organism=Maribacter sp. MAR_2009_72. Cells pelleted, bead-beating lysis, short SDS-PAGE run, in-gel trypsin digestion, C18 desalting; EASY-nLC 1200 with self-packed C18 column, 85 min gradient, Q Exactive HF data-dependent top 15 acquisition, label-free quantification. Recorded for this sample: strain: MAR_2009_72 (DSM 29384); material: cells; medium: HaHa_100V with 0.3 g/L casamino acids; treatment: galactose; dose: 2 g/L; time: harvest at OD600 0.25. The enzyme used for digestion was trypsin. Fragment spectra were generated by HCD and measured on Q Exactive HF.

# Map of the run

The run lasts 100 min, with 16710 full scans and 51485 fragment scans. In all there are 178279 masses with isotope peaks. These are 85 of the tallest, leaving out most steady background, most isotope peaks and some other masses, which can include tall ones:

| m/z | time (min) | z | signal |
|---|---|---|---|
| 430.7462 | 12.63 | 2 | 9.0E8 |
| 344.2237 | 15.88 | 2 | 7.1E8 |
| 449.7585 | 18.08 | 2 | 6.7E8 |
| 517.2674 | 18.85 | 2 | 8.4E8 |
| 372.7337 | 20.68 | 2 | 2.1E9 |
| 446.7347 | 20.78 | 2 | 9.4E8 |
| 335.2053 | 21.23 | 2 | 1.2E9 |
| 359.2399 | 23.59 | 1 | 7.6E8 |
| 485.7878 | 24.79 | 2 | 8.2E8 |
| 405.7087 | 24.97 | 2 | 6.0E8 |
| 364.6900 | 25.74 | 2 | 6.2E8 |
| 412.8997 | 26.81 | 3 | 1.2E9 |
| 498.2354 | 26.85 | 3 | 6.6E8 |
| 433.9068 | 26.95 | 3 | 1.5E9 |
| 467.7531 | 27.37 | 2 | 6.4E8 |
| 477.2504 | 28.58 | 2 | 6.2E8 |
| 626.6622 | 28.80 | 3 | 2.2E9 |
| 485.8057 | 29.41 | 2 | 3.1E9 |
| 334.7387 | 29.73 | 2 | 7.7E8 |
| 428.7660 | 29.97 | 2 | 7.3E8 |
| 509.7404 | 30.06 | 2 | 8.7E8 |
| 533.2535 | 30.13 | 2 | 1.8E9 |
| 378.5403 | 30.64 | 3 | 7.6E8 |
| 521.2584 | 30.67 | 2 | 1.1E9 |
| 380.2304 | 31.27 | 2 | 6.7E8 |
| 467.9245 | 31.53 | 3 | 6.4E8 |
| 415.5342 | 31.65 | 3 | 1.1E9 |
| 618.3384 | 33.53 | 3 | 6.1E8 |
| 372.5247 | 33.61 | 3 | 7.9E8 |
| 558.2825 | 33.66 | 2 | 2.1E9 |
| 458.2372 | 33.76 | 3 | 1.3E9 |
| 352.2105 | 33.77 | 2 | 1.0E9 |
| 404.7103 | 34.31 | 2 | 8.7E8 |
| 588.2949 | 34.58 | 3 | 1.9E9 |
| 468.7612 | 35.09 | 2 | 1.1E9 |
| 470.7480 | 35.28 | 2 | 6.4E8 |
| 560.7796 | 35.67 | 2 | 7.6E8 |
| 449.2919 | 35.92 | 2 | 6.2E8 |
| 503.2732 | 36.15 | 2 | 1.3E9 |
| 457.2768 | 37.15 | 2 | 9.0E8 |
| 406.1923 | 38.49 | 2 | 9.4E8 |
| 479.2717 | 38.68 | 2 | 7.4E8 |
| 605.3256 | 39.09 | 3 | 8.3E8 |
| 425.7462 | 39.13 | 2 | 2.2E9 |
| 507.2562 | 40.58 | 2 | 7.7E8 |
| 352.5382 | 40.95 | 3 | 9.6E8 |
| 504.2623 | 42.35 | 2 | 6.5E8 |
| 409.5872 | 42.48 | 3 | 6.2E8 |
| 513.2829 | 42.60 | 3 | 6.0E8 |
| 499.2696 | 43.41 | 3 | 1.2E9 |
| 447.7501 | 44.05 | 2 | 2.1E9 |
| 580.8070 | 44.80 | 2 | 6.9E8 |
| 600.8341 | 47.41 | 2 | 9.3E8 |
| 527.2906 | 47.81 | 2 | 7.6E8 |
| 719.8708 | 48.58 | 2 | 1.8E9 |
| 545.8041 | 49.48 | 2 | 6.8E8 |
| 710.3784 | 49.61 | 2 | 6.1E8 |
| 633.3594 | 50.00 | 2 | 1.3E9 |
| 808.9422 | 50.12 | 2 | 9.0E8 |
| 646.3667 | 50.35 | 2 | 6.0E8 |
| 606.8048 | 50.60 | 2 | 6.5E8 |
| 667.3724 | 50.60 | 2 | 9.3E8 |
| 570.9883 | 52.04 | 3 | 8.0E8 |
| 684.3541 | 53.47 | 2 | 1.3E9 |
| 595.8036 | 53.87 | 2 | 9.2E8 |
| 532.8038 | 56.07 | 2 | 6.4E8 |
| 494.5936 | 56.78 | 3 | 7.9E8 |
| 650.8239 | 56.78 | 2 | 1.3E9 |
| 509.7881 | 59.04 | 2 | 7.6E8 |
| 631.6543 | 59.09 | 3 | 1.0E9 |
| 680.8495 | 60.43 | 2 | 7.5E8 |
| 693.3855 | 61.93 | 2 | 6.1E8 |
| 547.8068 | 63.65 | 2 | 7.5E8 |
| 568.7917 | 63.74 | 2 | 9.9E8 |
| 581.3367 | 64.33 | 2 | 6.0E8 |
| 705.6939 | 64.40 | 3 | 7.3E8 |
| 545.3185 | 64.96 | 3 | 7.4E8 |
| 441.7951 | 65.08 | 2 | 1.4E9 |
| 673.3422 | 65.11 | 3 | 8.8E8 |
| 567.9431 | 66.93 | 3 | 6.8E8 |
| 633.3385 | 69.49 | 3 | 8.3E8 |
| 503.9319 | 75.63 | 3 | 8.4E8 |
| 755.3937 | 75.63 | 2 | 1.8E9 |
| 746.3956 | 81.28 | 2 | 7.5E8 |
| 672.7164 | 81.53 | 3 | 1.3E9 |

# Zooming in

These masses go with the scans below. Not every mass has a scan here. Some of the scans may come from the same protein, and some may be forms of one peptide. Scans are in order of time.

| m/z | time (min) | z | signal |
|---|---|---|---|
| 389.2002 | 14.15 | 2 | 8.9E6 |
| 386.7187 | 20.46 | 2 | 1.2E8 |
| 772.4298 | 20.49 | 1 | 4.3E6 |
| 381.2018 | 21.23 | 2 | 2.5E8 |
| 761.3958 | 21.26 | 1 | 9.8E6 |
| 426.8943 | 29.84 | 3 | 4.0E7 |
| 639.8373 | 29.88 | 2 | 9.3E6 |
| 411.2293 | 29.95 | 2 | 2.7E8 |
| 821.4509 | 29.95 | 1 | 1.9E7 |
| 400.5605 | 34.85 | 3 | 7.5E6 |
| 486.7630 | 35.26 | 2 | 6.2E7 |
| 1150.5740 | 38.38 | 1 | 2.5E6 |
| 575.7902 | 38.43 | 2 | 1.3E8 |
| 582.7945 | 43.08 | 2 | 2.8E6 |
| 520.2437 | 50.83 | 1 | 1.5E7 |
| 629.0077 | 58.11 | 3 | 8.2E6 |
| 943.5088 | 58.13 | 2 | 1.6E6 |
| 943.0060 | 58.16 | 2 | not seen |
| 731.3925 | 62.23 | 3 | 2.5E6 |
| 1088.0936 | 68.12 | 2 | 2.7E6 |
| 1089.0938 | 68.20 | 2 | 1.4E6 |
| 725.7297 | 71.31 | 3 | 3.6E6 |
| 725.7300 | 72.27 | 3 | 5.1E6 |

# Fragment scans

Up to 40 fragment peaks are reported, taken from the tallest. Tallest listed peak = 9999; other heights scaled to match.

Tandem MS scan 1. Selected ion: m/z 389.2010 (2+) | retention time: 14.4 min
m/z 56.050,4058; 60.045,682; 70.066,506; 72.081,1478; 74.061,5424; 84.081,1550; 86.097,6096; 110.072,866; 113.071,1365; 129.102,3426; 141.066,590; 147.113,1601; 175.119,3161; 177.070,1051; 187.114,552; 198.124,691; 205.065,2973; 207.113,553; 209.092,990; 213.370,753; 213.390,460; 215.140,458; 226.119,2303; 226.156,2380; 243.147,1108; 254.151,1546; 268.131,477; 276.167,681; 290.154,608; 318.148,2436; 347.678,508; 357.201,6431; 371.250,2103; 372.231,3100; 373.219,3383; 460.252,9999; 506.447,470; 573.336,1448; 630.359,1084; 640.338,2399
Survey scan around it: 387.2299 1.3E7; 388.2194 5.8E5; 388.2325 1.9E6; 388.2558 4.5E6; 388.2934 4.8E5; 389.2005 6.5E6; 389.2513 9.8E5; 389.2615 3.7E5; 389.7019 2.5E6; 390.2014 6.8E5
Sequence: M[Oxidation]GISPTR (confidence 99%)
From: Small ribosomal subunit protein uS4 (rpsD, A0A1H4NC46, Maribacter dokdonensis)
Labelled peaks: 60.045 -> imm(S); 70.066 -> imm(P); 74.061 -> imm(T); 86.097 -> imm(L/I); 141.066 -> b2-CH4SO; 175.119 -> y1; 177.070 -> a2; 205.065 -> b2; 254.151 -> b3-CH4SO; 276.167 -> y2; 290.154 -> a3; 318.148 -> b3; 357.201 -> precursor-CH4SO 2+; 373.219 -> y3; 460.252 -> y4; 573.336 -> y5; 630.359 -> y6

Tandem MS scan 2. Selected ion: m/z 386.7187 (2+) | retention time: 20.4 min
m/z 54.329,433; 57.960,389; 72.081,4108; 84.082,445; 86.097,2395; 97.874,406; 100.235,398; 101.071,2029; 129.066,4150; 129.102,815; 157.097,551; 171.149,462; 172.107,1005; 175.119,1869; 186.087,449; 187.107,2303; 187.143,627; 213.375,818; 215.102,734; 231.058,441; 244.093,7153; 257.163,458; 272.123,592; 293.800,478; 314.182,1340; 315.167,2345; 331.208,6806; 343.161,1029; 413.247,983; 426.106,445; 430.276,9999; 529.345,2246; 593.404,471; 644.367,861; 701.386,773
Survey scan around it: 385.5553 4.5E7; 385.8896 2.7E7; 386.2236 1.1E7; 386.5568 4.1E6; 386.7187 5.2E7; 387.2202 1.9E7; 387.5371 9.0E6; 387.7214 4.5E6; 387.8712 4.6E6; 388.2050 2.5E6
Sequence: AGDVVGVR (confidence 99%)
From: Small ribosomal subunit protein uS4 (rpsD, A0A1H4NC46, Maribacter dokdonensis)
Labelled peaks: 72.081 -> imm(V); 101.071 -> a2; 129.066 -> b2; 129.102 -> int(VG-CO); 157.097 -> int(VG); 175.119 -> y1; 187.107 -> int(DV-CO); 215.102 -> int(DV); 244.093 -> b3; 257.163 -> y2-NH3; 272.123 -> int(GDV); 314.182 -> y3-NH3; 315.167 -> a4; 331.208 -> y3; 343.161 -> b4; 413.247 -> y4-NH3; 430.276 -> y4; 529.345 -> y5; 644.367 -> y6; 701.386 -> y7

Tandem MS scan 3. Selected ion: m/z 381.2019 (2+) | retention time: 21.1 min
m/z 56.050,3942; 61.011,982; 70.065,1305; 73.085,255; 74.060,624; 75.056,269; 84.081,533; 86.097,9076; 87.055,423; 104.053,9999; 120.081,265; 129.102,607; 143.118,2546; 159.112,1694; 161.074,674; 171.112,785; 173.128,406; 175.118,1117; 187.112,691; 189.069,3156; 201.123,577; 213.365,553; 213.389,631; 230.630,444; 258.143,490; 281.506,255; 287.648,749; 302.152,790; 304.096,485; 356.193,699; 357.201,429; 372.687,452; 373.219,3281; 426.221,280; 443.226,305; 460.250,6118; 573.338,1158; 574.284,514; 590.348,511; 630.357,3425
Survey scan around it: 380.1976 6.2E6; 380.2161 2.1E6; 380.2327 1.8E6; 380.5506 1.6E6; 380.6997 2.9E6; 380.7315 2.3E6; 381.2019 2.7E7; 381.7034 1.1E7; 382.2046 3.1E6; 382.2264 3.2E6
Against scan 1, the neutral mass is about 16.00 Da lighter. Recurring here: that scan's y1, y3, y4, y5 and y6. Shifted by that mass: that scan's b2 to 189.069, b3 to 302.152.
Sequence: MGISPTR (confidence 99%)
From: Small ribosomal subunit protein uS4 (rpsD, A0A1H4NC46, Maribacter dokdonensis)
Labelled peaks: 70.065 -> imm(P); 74.060 -> imm(T); 86.097 -> imm(L/I); 104.053 -> imm(M); 143.118 -> int(GI-CO); 161.074 -> a2; 171.112 -> int(GI); 173.128 -> int(IS-CO); 175.118 -> y1; 189.069 -> b2; 201.123 -> int(IS); 230.630 -> y4 2+; 258.143 -> int(GIS); 302.152 -> b3; 356.193 -> y3-NH3; 372.687 -> precursor-NH3 2+; 373.219 -> y3; 443.226 -> y4-NH3; 460.250 -> y4; 573.338 -> y5; 630.357 -> y6

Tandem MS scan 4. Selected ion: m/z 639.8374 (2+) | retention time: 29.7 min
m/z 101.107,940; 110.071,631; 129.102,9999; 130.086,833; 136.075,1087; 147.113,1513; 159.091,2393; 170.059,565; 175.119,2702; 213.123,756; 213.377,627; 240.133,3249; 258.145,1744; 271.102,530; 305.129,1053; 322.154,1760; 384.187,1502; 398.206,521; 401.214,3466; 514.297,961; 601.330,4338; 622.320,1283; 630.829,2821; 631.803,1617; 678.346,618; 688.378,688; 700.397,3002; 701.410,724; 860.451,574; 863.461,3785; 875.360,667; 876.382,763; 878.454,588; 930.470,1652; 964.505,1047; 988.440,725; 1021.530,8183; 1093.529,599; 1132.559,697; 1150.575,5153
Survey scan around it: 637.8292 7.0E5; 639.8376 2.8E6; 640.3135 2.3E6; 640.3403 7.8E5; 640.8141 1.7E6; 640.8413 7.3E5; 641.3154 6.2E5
Sequence: KEGTYVSIPER (confidence 99%)
From: Small ribosomal subunit protein uS4 (rpsD, A0A1H4NC46, Maribacter dokdonensis)
Labelled peaks: 101.107 -> a1; 136.075 -> imm(Y); 175.119 -> y1; 240.133 -> b2-H2O; 258.145 -> b2; 384.187 -> y3-NH3; 398.206 -> b4-H2O; 401.214 -> y3; 514.297 -> y4; 601.330 -> y5; 630.829 -> precursor-H2O 2+; 678.346 -> b6; 700.397 -> y6; 860.451 -> b8-H2O; 863.461 -> y7; 878.454 -> b8; 964.505 -> y8; 1021.530 -> y9; 1132.559 -> y10-H2O; 1150.575 -> y10

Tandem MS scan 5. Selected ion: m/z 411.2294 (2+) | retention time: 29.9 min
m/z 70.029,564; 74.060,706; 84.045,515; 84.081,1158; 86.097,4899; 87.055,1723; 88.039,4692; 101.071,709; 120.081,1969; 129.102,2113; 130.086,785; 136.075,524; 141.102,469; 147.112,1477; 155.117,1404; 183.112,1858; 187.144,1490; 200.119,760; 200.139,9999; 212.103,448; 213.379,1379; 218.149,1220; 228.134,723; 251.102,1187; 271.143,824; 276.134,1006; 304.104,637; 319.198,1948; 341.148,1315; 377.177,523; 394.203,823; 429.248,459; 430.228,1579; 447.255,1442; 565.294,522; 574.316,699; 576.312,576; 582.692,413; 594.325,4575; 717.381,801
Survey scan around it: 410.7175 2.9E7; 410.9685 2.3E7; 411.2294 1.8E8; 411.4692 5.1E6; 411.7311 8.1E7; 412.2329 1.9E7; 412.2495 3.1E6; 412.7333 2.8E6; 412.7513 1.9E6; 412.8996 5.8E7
Sequence: NLFQTAK (confidence 99%)
From: Small ribosomal subunit protein uS4 (rpsD, A0A1H4NC46, Maribacter dokdonensis)
Labelled peaks: 74.060 -> imm(T); 84.045 -> imm(Q-NH3); 84.081 -> imm(K-NH3); 86.097 -> imm(L/I); 87.055 -> a1; 101.071 -> imm(Q); 120.081 -> imm(F); 129.102 -> y1-H2O; 130.086 -> y1-NH3; 147.112 -> y1; 200.139 -> a2; 218.149 -> y2; 228.134 -> b2; 276.134 -> int(FQ); 319.198 -> y3; 429.248 -> y4-H2O; 430.228 -> y4-NH3; 447.255 -> y4; 576.312 -> y5-H2O; 594.325 -> y5

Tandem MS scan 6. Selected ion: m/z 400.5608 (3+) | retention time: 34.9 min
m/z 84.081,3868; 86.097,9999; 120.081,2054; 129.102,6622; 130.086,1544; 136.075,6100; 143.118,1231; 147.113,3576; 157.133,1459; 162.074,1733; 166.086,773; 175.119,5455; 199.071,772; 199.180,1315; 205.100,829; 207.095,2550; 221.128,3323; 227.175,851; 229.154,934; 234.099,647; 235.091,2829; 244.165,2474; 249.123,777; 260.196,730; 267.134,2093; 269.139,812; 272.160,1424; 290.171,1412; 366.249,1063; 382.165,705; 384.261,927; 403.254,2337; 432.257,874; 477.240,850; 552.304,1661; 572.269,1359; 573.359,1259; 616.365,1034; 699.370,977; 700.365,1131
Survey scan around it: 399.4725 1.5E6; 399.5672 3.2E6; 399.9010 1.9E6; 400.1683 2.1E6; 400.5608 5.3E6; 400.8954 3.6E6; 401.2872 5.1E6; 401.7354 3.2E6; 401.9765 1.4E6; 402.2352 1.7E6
Sequence: AKYTYGILE[Methyl]K (confidence 40%) / none of these (confidence 60%)
From: Small ribosomal subunit protein uS4 (rpsD, A0A1H4NC46, Maribacter dokdonensis), if the peptide is right
Labelled peaks: 84.081 -> imm(K-NH3); 86.097 -> imm(L/I); 129.102 -> y1-H2O; 130.086 -> y1-NH3; 136.075 -> imm(Y); 147.113 -> y1; 272.160 -> y2-H2O; 290.171 -> y2; 403.254 -> y3; 573.359 -> y5

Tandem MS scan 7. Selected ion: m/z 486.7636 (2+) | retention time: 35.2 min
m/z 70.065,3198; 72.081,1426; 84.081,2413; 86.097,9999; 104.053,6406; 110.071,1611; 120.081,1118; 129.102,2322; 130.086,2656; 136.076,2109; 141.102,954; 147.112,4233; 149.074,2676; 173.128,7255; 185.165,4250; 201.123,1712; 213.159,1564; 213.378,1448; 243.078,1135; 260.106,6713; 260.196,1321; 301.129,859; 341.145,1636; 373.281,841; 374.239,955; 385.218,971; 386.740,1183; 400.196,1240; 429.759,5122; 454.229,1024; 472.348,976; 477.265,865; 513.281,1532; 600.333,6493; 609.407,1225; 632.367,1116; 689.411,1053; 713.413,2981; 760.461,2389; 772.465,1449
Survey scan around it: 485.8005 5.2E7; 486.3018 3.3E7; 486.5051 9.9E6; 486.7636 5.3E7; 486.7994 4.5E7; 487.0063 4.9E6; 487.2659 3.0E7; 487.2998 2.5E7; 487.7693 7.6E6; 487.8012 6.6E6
Sequence: MQIPENIK (confidence 90%)
From: Small ribosomal subunit protein uS4 (rpsD, A0A1H4NC46, Maribacter dokdonensis)
Labelled peaks: 70.065 -> imm(P); 84.081 -> imm(K-NH3); 86.097 -> imm(L/I); 104.053 -> imm(M); 129.102 -> y1-H2O; 130.086 -> y1-NH3; 147.112 -> y1; 243.078 -> b2-NH3; 260.106 -> b2; 260.196 -> y2; 341.145 -> int(PEN); 374.239 -> y3; 454.229 -> int(IPEN); 600.333 -> y5; 713.413 -> y6

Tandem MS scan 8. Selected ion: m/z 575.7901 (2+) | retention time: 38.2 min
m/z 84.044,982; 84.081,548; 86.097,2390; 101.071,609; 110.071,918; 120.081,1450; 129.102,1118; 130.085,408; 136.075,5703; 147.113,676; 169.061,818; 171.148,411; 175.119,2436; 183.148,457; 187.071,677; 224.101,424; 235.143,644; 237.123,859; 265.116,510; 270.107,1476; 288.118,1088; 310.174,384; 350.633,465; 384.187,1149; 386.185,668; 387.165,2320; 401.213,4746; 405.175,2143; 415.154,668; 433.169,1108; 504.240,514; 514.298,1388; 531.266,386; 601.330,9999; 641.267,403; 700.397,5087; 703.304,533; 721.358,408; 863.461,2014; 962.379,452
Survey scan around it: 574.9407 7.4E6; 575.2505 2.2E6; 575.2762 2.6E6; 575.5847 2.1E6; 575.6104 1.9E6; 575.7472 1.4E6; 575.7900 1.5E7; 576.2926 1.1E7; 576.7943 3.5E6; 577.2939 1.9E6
Relative to scan 4, the neutral mass is about 128.09 Da lighter. Shared peaks include that scan's y1, y3, y4, y5, y6 and y7.
Sequence: EGTYVSIPER (confidence 99%)
From: Small ribosomal subunit protein uS4 (rpsD, A0A1H4NC46, Maribacter dokdonensis)
Labelled peaks: 84.044 -> imm(E-H2O); 86.097 -> imm(L/I); 136.075 -> imm(Y); 169.061 -> b2-H2O; 175.119 -> y1; 187.071 -> b2; 237.123 -> int(TY-CO); 265.116 -> int(TY); 270.107 -> b3-H2O; 288.118 -> b3; 384.187 -> y3-NH3; 401.213 -> y3; 433.169 -> b4-H2O; 514.298 -> y4; 601.330 -> y5; 700.397 -> y6; 863.461 -> y7

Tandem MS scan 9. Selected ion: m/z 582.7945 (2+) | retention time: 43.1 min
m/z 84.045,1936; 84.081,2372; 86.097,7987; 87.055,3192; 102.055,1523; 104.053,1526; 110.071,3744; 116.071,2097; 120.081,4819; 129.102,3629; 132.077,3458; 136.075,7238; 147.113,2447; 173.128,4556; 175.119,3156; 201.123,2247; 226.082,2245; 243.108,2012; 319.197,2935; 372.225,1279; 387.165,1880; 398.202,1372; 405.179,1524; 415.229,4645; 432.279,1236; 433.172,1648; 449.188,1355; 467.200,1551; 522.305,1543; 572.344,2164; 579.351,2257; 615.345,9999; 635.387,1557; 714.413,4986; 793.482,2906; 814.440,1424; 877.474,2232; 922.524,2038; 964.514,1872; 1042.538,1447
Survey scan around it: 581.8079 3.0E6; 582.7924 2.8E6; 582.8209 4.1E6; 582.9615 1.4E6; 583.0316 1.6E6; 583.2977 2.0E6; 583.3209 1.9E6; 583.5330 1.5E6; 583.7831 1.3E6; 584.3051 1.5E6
Compared with scan 8, the neutral mass is about 14.01 Da heavier. Recurring here: that scan's y1. Moved by the same mass: scan 8's y3 to 415.229, y5 to 615.345, y6 to 714.413, y7 to 877.474.
Sequence: EGTYVSIPE[Methyl]R (confidence 90%)
From: Small ribosomal subunit protein uS4 (rpsD, A0A1H4NC46, Maribacter dokdonensis)
Labelled peaks: 84.045 -> imm(E-H2O); 86.097 -> imm(L/I); 102.055 -> a1; 136.075 -> imm(Y); 175.119 -> y1; 398.202 -> y3-NH3; 415.229 -> y3; 433.172 -> b4-H2O; 615.345 -> y5; 714.413 -> y6; 877.474 -> y7

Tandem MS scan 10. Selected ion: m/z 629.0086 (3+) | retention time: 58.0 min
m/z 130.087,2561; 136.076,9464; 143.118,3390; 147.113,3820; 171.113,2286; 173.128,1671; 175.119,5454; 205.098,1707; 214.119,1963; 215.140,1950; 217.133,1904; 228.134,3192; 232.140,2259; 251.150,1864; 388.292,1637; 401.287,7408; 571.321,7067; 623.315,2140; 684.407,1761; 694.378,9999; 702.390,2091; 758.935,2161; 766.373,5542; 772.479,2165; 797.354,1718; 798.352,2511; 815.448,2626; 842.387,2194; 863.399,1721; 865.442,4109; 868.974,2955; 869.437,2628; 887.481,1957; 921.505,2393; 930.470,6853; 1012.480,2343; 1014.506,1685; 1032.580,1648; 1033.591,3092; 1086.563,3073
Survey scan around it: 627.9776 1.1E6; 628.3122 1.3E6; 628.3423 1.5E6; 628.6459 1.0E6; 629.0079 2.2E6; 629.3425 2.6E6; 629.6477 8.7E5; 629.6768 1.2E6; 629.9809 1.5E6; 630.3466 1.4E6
Sequence: HITVN[Deamidated]GELVNIPSYSLK (confidence 40%) / HITVN[Deamidated]GEIVNIPSYSLK (confidence 40%) / none of these (confidence 20%)
I/L variants: identical fragment masses.
From: Small ribosomal subunit protein uS4 (rpsD, A0A1H4NC46, Maribacter dokdonensis)
Labelled peaks (best match): 130.087 -> y1-NH3; 136.076 -> imm(Y); 147.113 -> y1; 217.133 -> b4-H2O 2+; 251.150 -> b2; 623.315 -> b6; 694.378 -> y6; 865.442 -> b8; 921.505 -> y8

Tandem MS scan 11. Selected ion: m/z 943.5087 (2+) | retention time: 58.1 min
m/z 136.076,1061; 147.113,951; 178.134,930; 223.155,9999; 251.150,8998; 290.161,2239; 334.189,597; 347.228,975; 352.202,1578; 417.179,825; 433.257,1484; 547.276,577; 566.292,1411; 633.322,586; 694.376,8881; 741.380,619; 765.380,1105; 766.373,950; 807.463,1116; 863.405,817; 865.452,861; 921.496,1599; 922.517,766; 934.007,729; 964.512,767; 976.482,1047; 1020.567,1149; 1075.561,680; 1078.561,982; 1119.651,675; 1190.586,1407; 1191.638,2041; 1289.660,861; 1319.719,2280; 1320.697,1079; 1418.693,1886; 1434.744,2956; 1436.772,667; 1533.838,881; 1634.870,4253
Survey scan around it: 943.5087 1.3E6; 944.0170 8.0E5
Sequence: HITVN[Deamidated]GELVNIPSYSLK selected as M+1 (confidence 90%)
From: Small ribosomal subunit protein uS4 (rpsD, A0A1H4NC46, Maribacter dokdonensis)
Labelled peaks: 136.076 -> imm(Y); 147.113 -> y1; 223.155 -> a2; 251.150 -> b2; 334.189 -> b3-H2O; 347.228 -> y3; 352.202 -> b3; 433.257 -> b4-H2O; 566.292 -> b5; 694.376 -> y6; 807.463 -> y7; 865.452 -> b8; 921.496 -> y8; 934.007 -> precursor-H2O 2+; 964.512 -> b9; 1020.567 -> y9; 1078.561 -> b10; 1191.638 -> b11; 1319.719 -> y12; 1434.744 -> y13; 1533.838 -> y14; 1634.870 -> y15

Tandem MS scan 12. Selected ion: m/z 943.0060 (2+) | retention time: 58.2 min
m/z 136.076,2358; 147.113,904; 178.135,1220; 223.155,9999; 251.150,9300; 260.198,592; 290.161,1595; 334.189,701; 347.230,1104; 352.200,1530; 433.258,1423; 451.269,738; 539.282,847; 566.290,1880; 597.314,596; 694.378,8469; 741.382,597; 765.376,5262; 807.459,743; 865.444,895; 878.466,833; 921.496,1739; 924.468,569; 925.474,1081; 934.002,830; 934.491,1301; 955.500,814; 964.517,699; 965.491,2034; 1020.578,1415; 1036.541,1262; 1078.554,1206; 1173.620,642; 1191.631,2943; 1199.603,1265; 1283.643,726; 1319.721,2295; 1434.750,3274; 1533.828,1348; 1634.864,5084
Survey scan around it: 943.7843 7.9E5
Sequence: HITVN[Deamidated]GELVNIPSYSLK (confidence 50%) / HITVN[Deamidated]GEIVNIPSYSLK (confidence 50%)
I/L variants: identical fragment masses.
From: Small ribosomal subunit protein uS4 (rpsD, A0A1H4NC46, Maribacter dokdonensis)
Labelled peaks (best match): 136.076 -> imm(Y); 147.113 -> y1; 223.155 -> a2; 251.150 -> b2; 260.198 -> y2; 334.189 -> b3-H2O; 347.230 -> y3; 352.200 -> b3; 433.258 -> b4-H2O; 451.269 -> b4; 566.290 -> b5; 597.314 -> y5; 694.378 -> y6; 807.459 -> y7; 865.444 -> b8; 921.496 -> y8; 934.002 -> precursor-H2O 2+; 934.491 -> precursor-NH3 2+; 964.517 -> b9; 1020.578 -> y9; 1078.554 -> b10; 1173.620 -> b11-H2O; 1191.631 -> b11; 1319.721 -> y12; 1434.750 -> y13; 1533.828 -> y14; 1634.864 -> y15

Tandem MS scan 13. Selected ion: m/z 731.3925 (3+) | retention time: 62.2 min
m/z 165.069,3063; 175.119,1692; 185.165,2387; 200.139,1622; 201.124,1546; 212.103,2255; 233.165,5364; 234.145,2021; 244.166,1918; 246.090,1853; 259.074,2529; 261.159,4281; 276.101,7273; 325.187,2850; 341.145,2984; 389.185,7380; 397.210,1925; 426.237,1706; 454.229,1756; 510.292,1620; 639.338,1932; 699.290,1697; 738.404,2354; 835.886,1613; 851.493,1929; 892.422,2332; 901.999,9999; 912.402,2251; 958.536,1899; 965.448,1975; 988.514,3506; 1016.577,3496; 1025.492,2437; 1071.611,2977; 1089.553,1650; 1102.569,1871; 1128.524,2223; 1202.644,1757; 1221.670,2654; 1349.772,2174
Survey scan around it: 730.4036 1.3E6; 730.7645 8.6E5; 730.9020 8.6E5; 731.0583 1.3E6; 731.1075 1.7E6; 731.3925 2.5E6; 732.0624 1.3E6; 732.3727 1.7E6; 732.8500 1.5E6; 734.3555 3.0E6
Sequence: M[Oxidation]QIPENIKEQLIVELYSK selected as M+1 (confidence 99%)
From: Small ribosomal subunit protein uS4 (rpsD, A0A1H4NC46, Maribacter dokdonensis)
Labelled peaks: 212.103 -> b2-CH4SO; 234.145 -> y2; 259.074 -> b2-NH3; 276.101 -> b2; 325.187 -> b3-CH4SO; 341.145 -> int(PEN); 389.185 -> b3; 397.210 -> y3; 454.229 -> int(IPEN); 510.292 -> y4; 639.338 -> y5; 738.404 -> y6; 851.493 -> y7; 901.999 -> y15 2+; 958.536 -> y16 2+; 1221.670 -> y10; 1349.772 -> y11

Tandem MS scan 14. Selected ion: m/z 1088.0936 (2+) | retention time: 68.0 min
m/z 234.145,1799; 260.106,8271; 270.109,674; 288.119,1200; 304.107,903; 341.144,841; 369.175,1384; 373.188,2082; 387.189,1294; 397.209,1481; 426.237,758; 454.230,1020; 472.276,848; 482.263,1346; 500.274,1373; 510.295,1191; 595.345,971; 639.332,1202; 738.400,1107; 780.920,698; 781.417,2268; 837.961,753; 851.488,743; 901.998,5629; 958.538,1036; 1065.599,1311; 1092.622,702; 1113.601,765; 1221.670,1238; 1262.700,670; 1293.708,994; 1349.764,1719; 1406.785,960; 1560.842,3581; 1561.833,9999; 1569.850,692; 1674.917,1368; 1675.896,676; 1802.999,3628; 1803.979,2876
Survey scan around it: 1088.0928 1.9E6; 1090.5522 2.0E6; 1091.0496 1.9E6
Against scan 7, the neutral mass is about 1202.66 Da heavier. Shared peaks include scan 7's b2. Moved by the same mass: that scan's y1 to 1349.764 (y11 here), y5 to 1802.999 (y15 here).
Sequence: MQIPENIKEQLIVELYSK (confidence 99%)
From: Small ribosomal subunit protein uS4 (rpsD, A0A1H4NC46, Maribacter dokdonensis)
Labelled peaks: 234.145 -> y2; 260.106 -> b2; 341.144 -> int(PEN); 373.188 -> b3; 397.209 -> y3; 454.230 -> int(IPEN); 510.295 -> y4; 639.332 -> y5; 738.400 -> y6; 851.488 -> y7; 901.998 -> y15 2+; 958.538 -> y16 2+; 1092.622 -> y9; 1221.670 -> y10; 1349.764 -> y11; 1802.999 -> y15

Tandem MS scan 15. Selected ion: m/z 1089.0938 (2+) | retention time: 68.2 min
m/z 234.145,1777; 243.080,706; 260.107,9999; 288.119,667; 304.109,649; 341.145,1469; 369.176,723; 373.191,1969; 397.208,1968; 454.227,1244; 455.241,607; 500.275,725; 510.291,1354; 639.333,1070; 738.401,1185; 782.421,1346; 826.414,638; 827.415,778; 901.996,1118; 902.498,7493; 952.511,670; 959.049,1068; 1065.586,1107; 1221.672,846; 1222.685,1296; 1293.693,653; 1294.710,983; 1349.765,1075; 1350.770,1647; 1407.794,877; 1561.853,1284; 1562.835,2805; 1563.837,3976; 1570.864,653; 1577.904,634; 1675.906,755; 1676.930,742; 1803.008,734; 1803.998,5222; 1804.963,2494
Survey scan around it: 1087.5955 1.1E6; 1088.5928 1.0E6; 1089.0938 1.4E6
Sequence: MQIPENIKEQLIVELYSK selected as M+2 (confidence 85%) / MQIPEN[Deamidated]IKEQLIVELYSK selected as M+1 (confidence 10%)
A deamidated peptide is hard to tell from a heavier isotope of the unmodified one.
From: Small ribosomal subunit protein uS4 (rpsD, A0A1H4NC46, Maribacter dokdonensis)
Labelled peaks (best match): 234.145 -> y2; 243.080 -> b2-NH3; 260.107 -> b2; 341.145 -> int(PEN); 373.191 -> b3; 397.208 -> y3; 454.227 -> int(IPEN); 510.291 -> y4; 639.333 -> y5; 738.401 -> y6; 826.414 -> b7; 827.415 -> b7 isotope; 901.996 -> y15 2+; 902.498 -> y15 2+ isotope; 1221.672 -> y10; 1222.685 -> y10 isotope; 1349.765 -> y11; 1350.770 -> y11 isotope; 1803.008 -> y15; 1803.998 -> y15 isotope

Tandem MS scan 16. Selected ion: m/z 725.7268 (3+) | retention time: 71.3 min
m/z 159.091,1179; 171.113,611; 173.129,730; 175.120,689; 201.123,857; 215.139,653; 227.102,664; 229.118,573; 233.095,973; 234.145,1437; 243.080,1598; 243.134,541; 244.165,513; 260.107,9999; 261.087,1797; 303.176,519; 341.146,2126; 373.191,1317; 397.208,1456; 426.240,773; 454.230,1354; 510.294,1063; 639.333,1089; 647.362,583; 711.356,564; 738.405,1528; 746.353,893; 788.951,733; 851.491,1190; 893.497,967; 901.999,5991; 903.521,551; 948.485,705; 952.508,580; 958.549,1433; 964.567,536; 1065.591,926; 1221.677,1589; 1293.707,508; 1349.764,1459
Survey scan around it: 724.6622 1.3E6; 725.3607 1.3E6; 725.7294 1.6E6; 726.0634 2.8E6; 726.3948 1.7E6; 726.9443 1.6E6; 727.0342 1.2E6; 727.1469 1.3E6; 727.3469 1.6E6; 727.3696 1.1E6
The same neutral mass as scan 14, at another charge, but 3 min later. The peaks in common include scan 14's y4, y5, y6, y7, y10, y11, y15 2+ and y16 2+.
Sequence: MQIPENIKEQLIVELYSK (confidence 99%)
From: Small ribosomal subunit protein uS4 (rpsD, A0A1H4NC46, Maribacter dokdonensis)
Labelled peaks: 201.123 -> int(VE-CO); 215.139 -> int(EL-CO); 227.102 -> int(PE); 229.118 -> int(VE); 234.145 -> y2; 243.080 -> b2-NH3; 243.134 -> int(EL); 260.107 -> b2; 341.146 -> int(PEN); 373.191 -> b3; 397.208 -> y3; 426.240 -> y7 2+; 454.230 -> int(IPEN); 510.294 -> y4; 639.333 -> y5; 738.405 -> y6; 788.951 -> y13 2+; 851.491 -> y7; 893.497 -> y15-NH3 2+; 901.999 -> y15 2+; 958.549 -> y16 2+; 964.567 -> y8; 1221.677 -> y10; 1349.764 -> y11

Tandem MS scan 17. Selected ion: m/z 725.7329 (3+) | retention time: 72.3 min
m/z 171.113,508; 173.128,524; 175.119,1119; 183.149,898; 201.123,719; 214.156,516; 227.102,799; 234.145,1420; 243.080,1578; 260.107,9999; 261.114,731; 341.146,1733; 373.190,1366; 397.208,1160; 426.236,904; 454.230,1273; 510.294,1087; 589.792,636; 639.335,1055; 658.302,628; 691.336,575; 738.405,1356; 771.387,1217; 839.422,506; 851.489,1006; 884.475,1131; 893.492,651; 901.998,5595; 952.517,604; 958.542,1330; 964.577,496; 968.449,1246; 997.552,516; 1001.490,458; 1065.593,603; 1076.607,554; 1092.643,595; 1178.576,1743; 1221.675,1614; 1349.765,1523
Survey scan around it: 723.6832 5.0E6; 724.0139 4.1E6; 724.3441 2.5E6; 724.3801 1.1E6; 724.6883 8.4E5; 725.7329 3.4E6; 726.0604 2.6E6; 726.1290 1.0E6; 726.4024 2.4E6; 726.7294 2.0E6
Same neutral mass as scan 14, in a different charge state, but 4 min later. The peaks in common include scan 14's y5, y6, y7, y9, y10, y11, y15 2+ and y16 2+.
Sequence: MQIPENIKEQLIVELYSK (confidence 99%)
From: Small ribosomal subunit protein uS4 (rpsD, A0A1H4NC46, Maribacter dokdonensis)
Labelled peaks: 227.102 -> int(PE); 234.145 -> y2; 243.080 -> b2-NH3; 260.107 -> b2; 341.146 -> int(PEN); 373.190 -> b3; 397.208 -> y3; 454.230 -> int(IPEN); 510.294 -> y4; 639.335 -> y5; 738.405 -> y6; 851.489 -> y7; 893.492 -> y15-NH3 2+; 901.998 -> y15 2+; 958.542 -> y16 2+; 964.577 -> y8; 1092.643 -> y9; 1221.675 -> y10; 1349.765 -> y11

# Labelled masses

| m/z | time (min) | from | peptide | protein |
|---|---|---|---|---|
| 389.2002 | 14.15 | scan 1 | M[Oxidation]GISPTR | rpsD |
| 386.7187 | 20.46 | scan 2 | AGDVVGVR | rpsD |
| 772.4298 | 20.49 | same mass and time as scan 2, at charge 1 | AGDVVGVR | rpsD |
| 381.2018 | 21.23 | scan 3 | MGISPTR | rpsD |
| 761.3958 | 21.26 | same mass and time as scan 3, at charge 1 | MGISPTR | rpsD |
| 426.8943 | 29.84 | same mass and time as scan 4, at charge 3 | KEGTYVSIPER | rpsD |
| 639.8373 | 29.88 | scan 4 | KEGTYVSIPER | rpsD |
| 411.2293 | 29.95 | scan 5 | NLFQTAK | rpsD |
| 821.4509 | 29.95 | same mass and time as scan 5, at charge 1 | NLFQTAK | rpsD |
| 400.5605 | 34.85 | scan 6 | AKYTYGILE[Methyl]K (only a guess) | rpsD, if the peptide is right |
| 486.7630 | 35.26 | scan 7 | MQIPENIK | rpsD |
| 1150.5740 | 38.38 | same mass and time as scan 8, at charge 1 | EGTYVSIPER | rpsD |
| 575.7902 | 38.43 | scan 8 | EGTYVSIPER | rpsD |
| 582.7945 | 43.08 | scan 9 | EGTYVSIPE[Methyl]R | rpsD |
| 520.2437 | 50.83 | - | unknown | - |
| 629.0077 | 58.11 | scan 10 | HITVN[Deamidated]GELVNIPSYSLK (I or L uncertain) | rpsD |
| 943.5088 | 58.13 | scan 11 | HITVN[Deamidated]GELVNIPSYSLK selected as M+1 | rpsD |
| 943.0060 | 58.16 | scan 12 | HITVN[Deamidated]GELVNIPSYSLK (I or L uncertain) | rpsD |
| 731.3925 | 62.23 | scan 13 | M[Oxidation]QIPENIKEQLIVELYSK selected as M+1 | rpsD |
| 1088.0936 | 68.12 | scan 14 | MQIPENIKEQLIVELYSK | rpsD |
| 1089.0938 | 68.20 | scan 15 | MQIPENIKEQLIVELYSK selected as M+2 | rpsD |
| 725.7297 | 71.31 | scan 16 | MQIPENIKEQLIVELYSK | rpsD |
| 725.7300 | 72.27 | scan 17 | MQIPENIKEQLIVELYSK | rpsD |

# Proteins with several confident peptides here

- Scans 1, 2, 3, 4, 5, 7, 8, 9, 10, 11, 12, 13, 14, 15, 16 and 17: 8 peptides of Small ribosomal subunit protein uS4 (rpsD, A0A1H4NC46, Maribacter dokdonensis). These scans cover residues 71-77, 102-108, 119-143 and 173-201 of its 201 residues. Scan 6 may belong here too.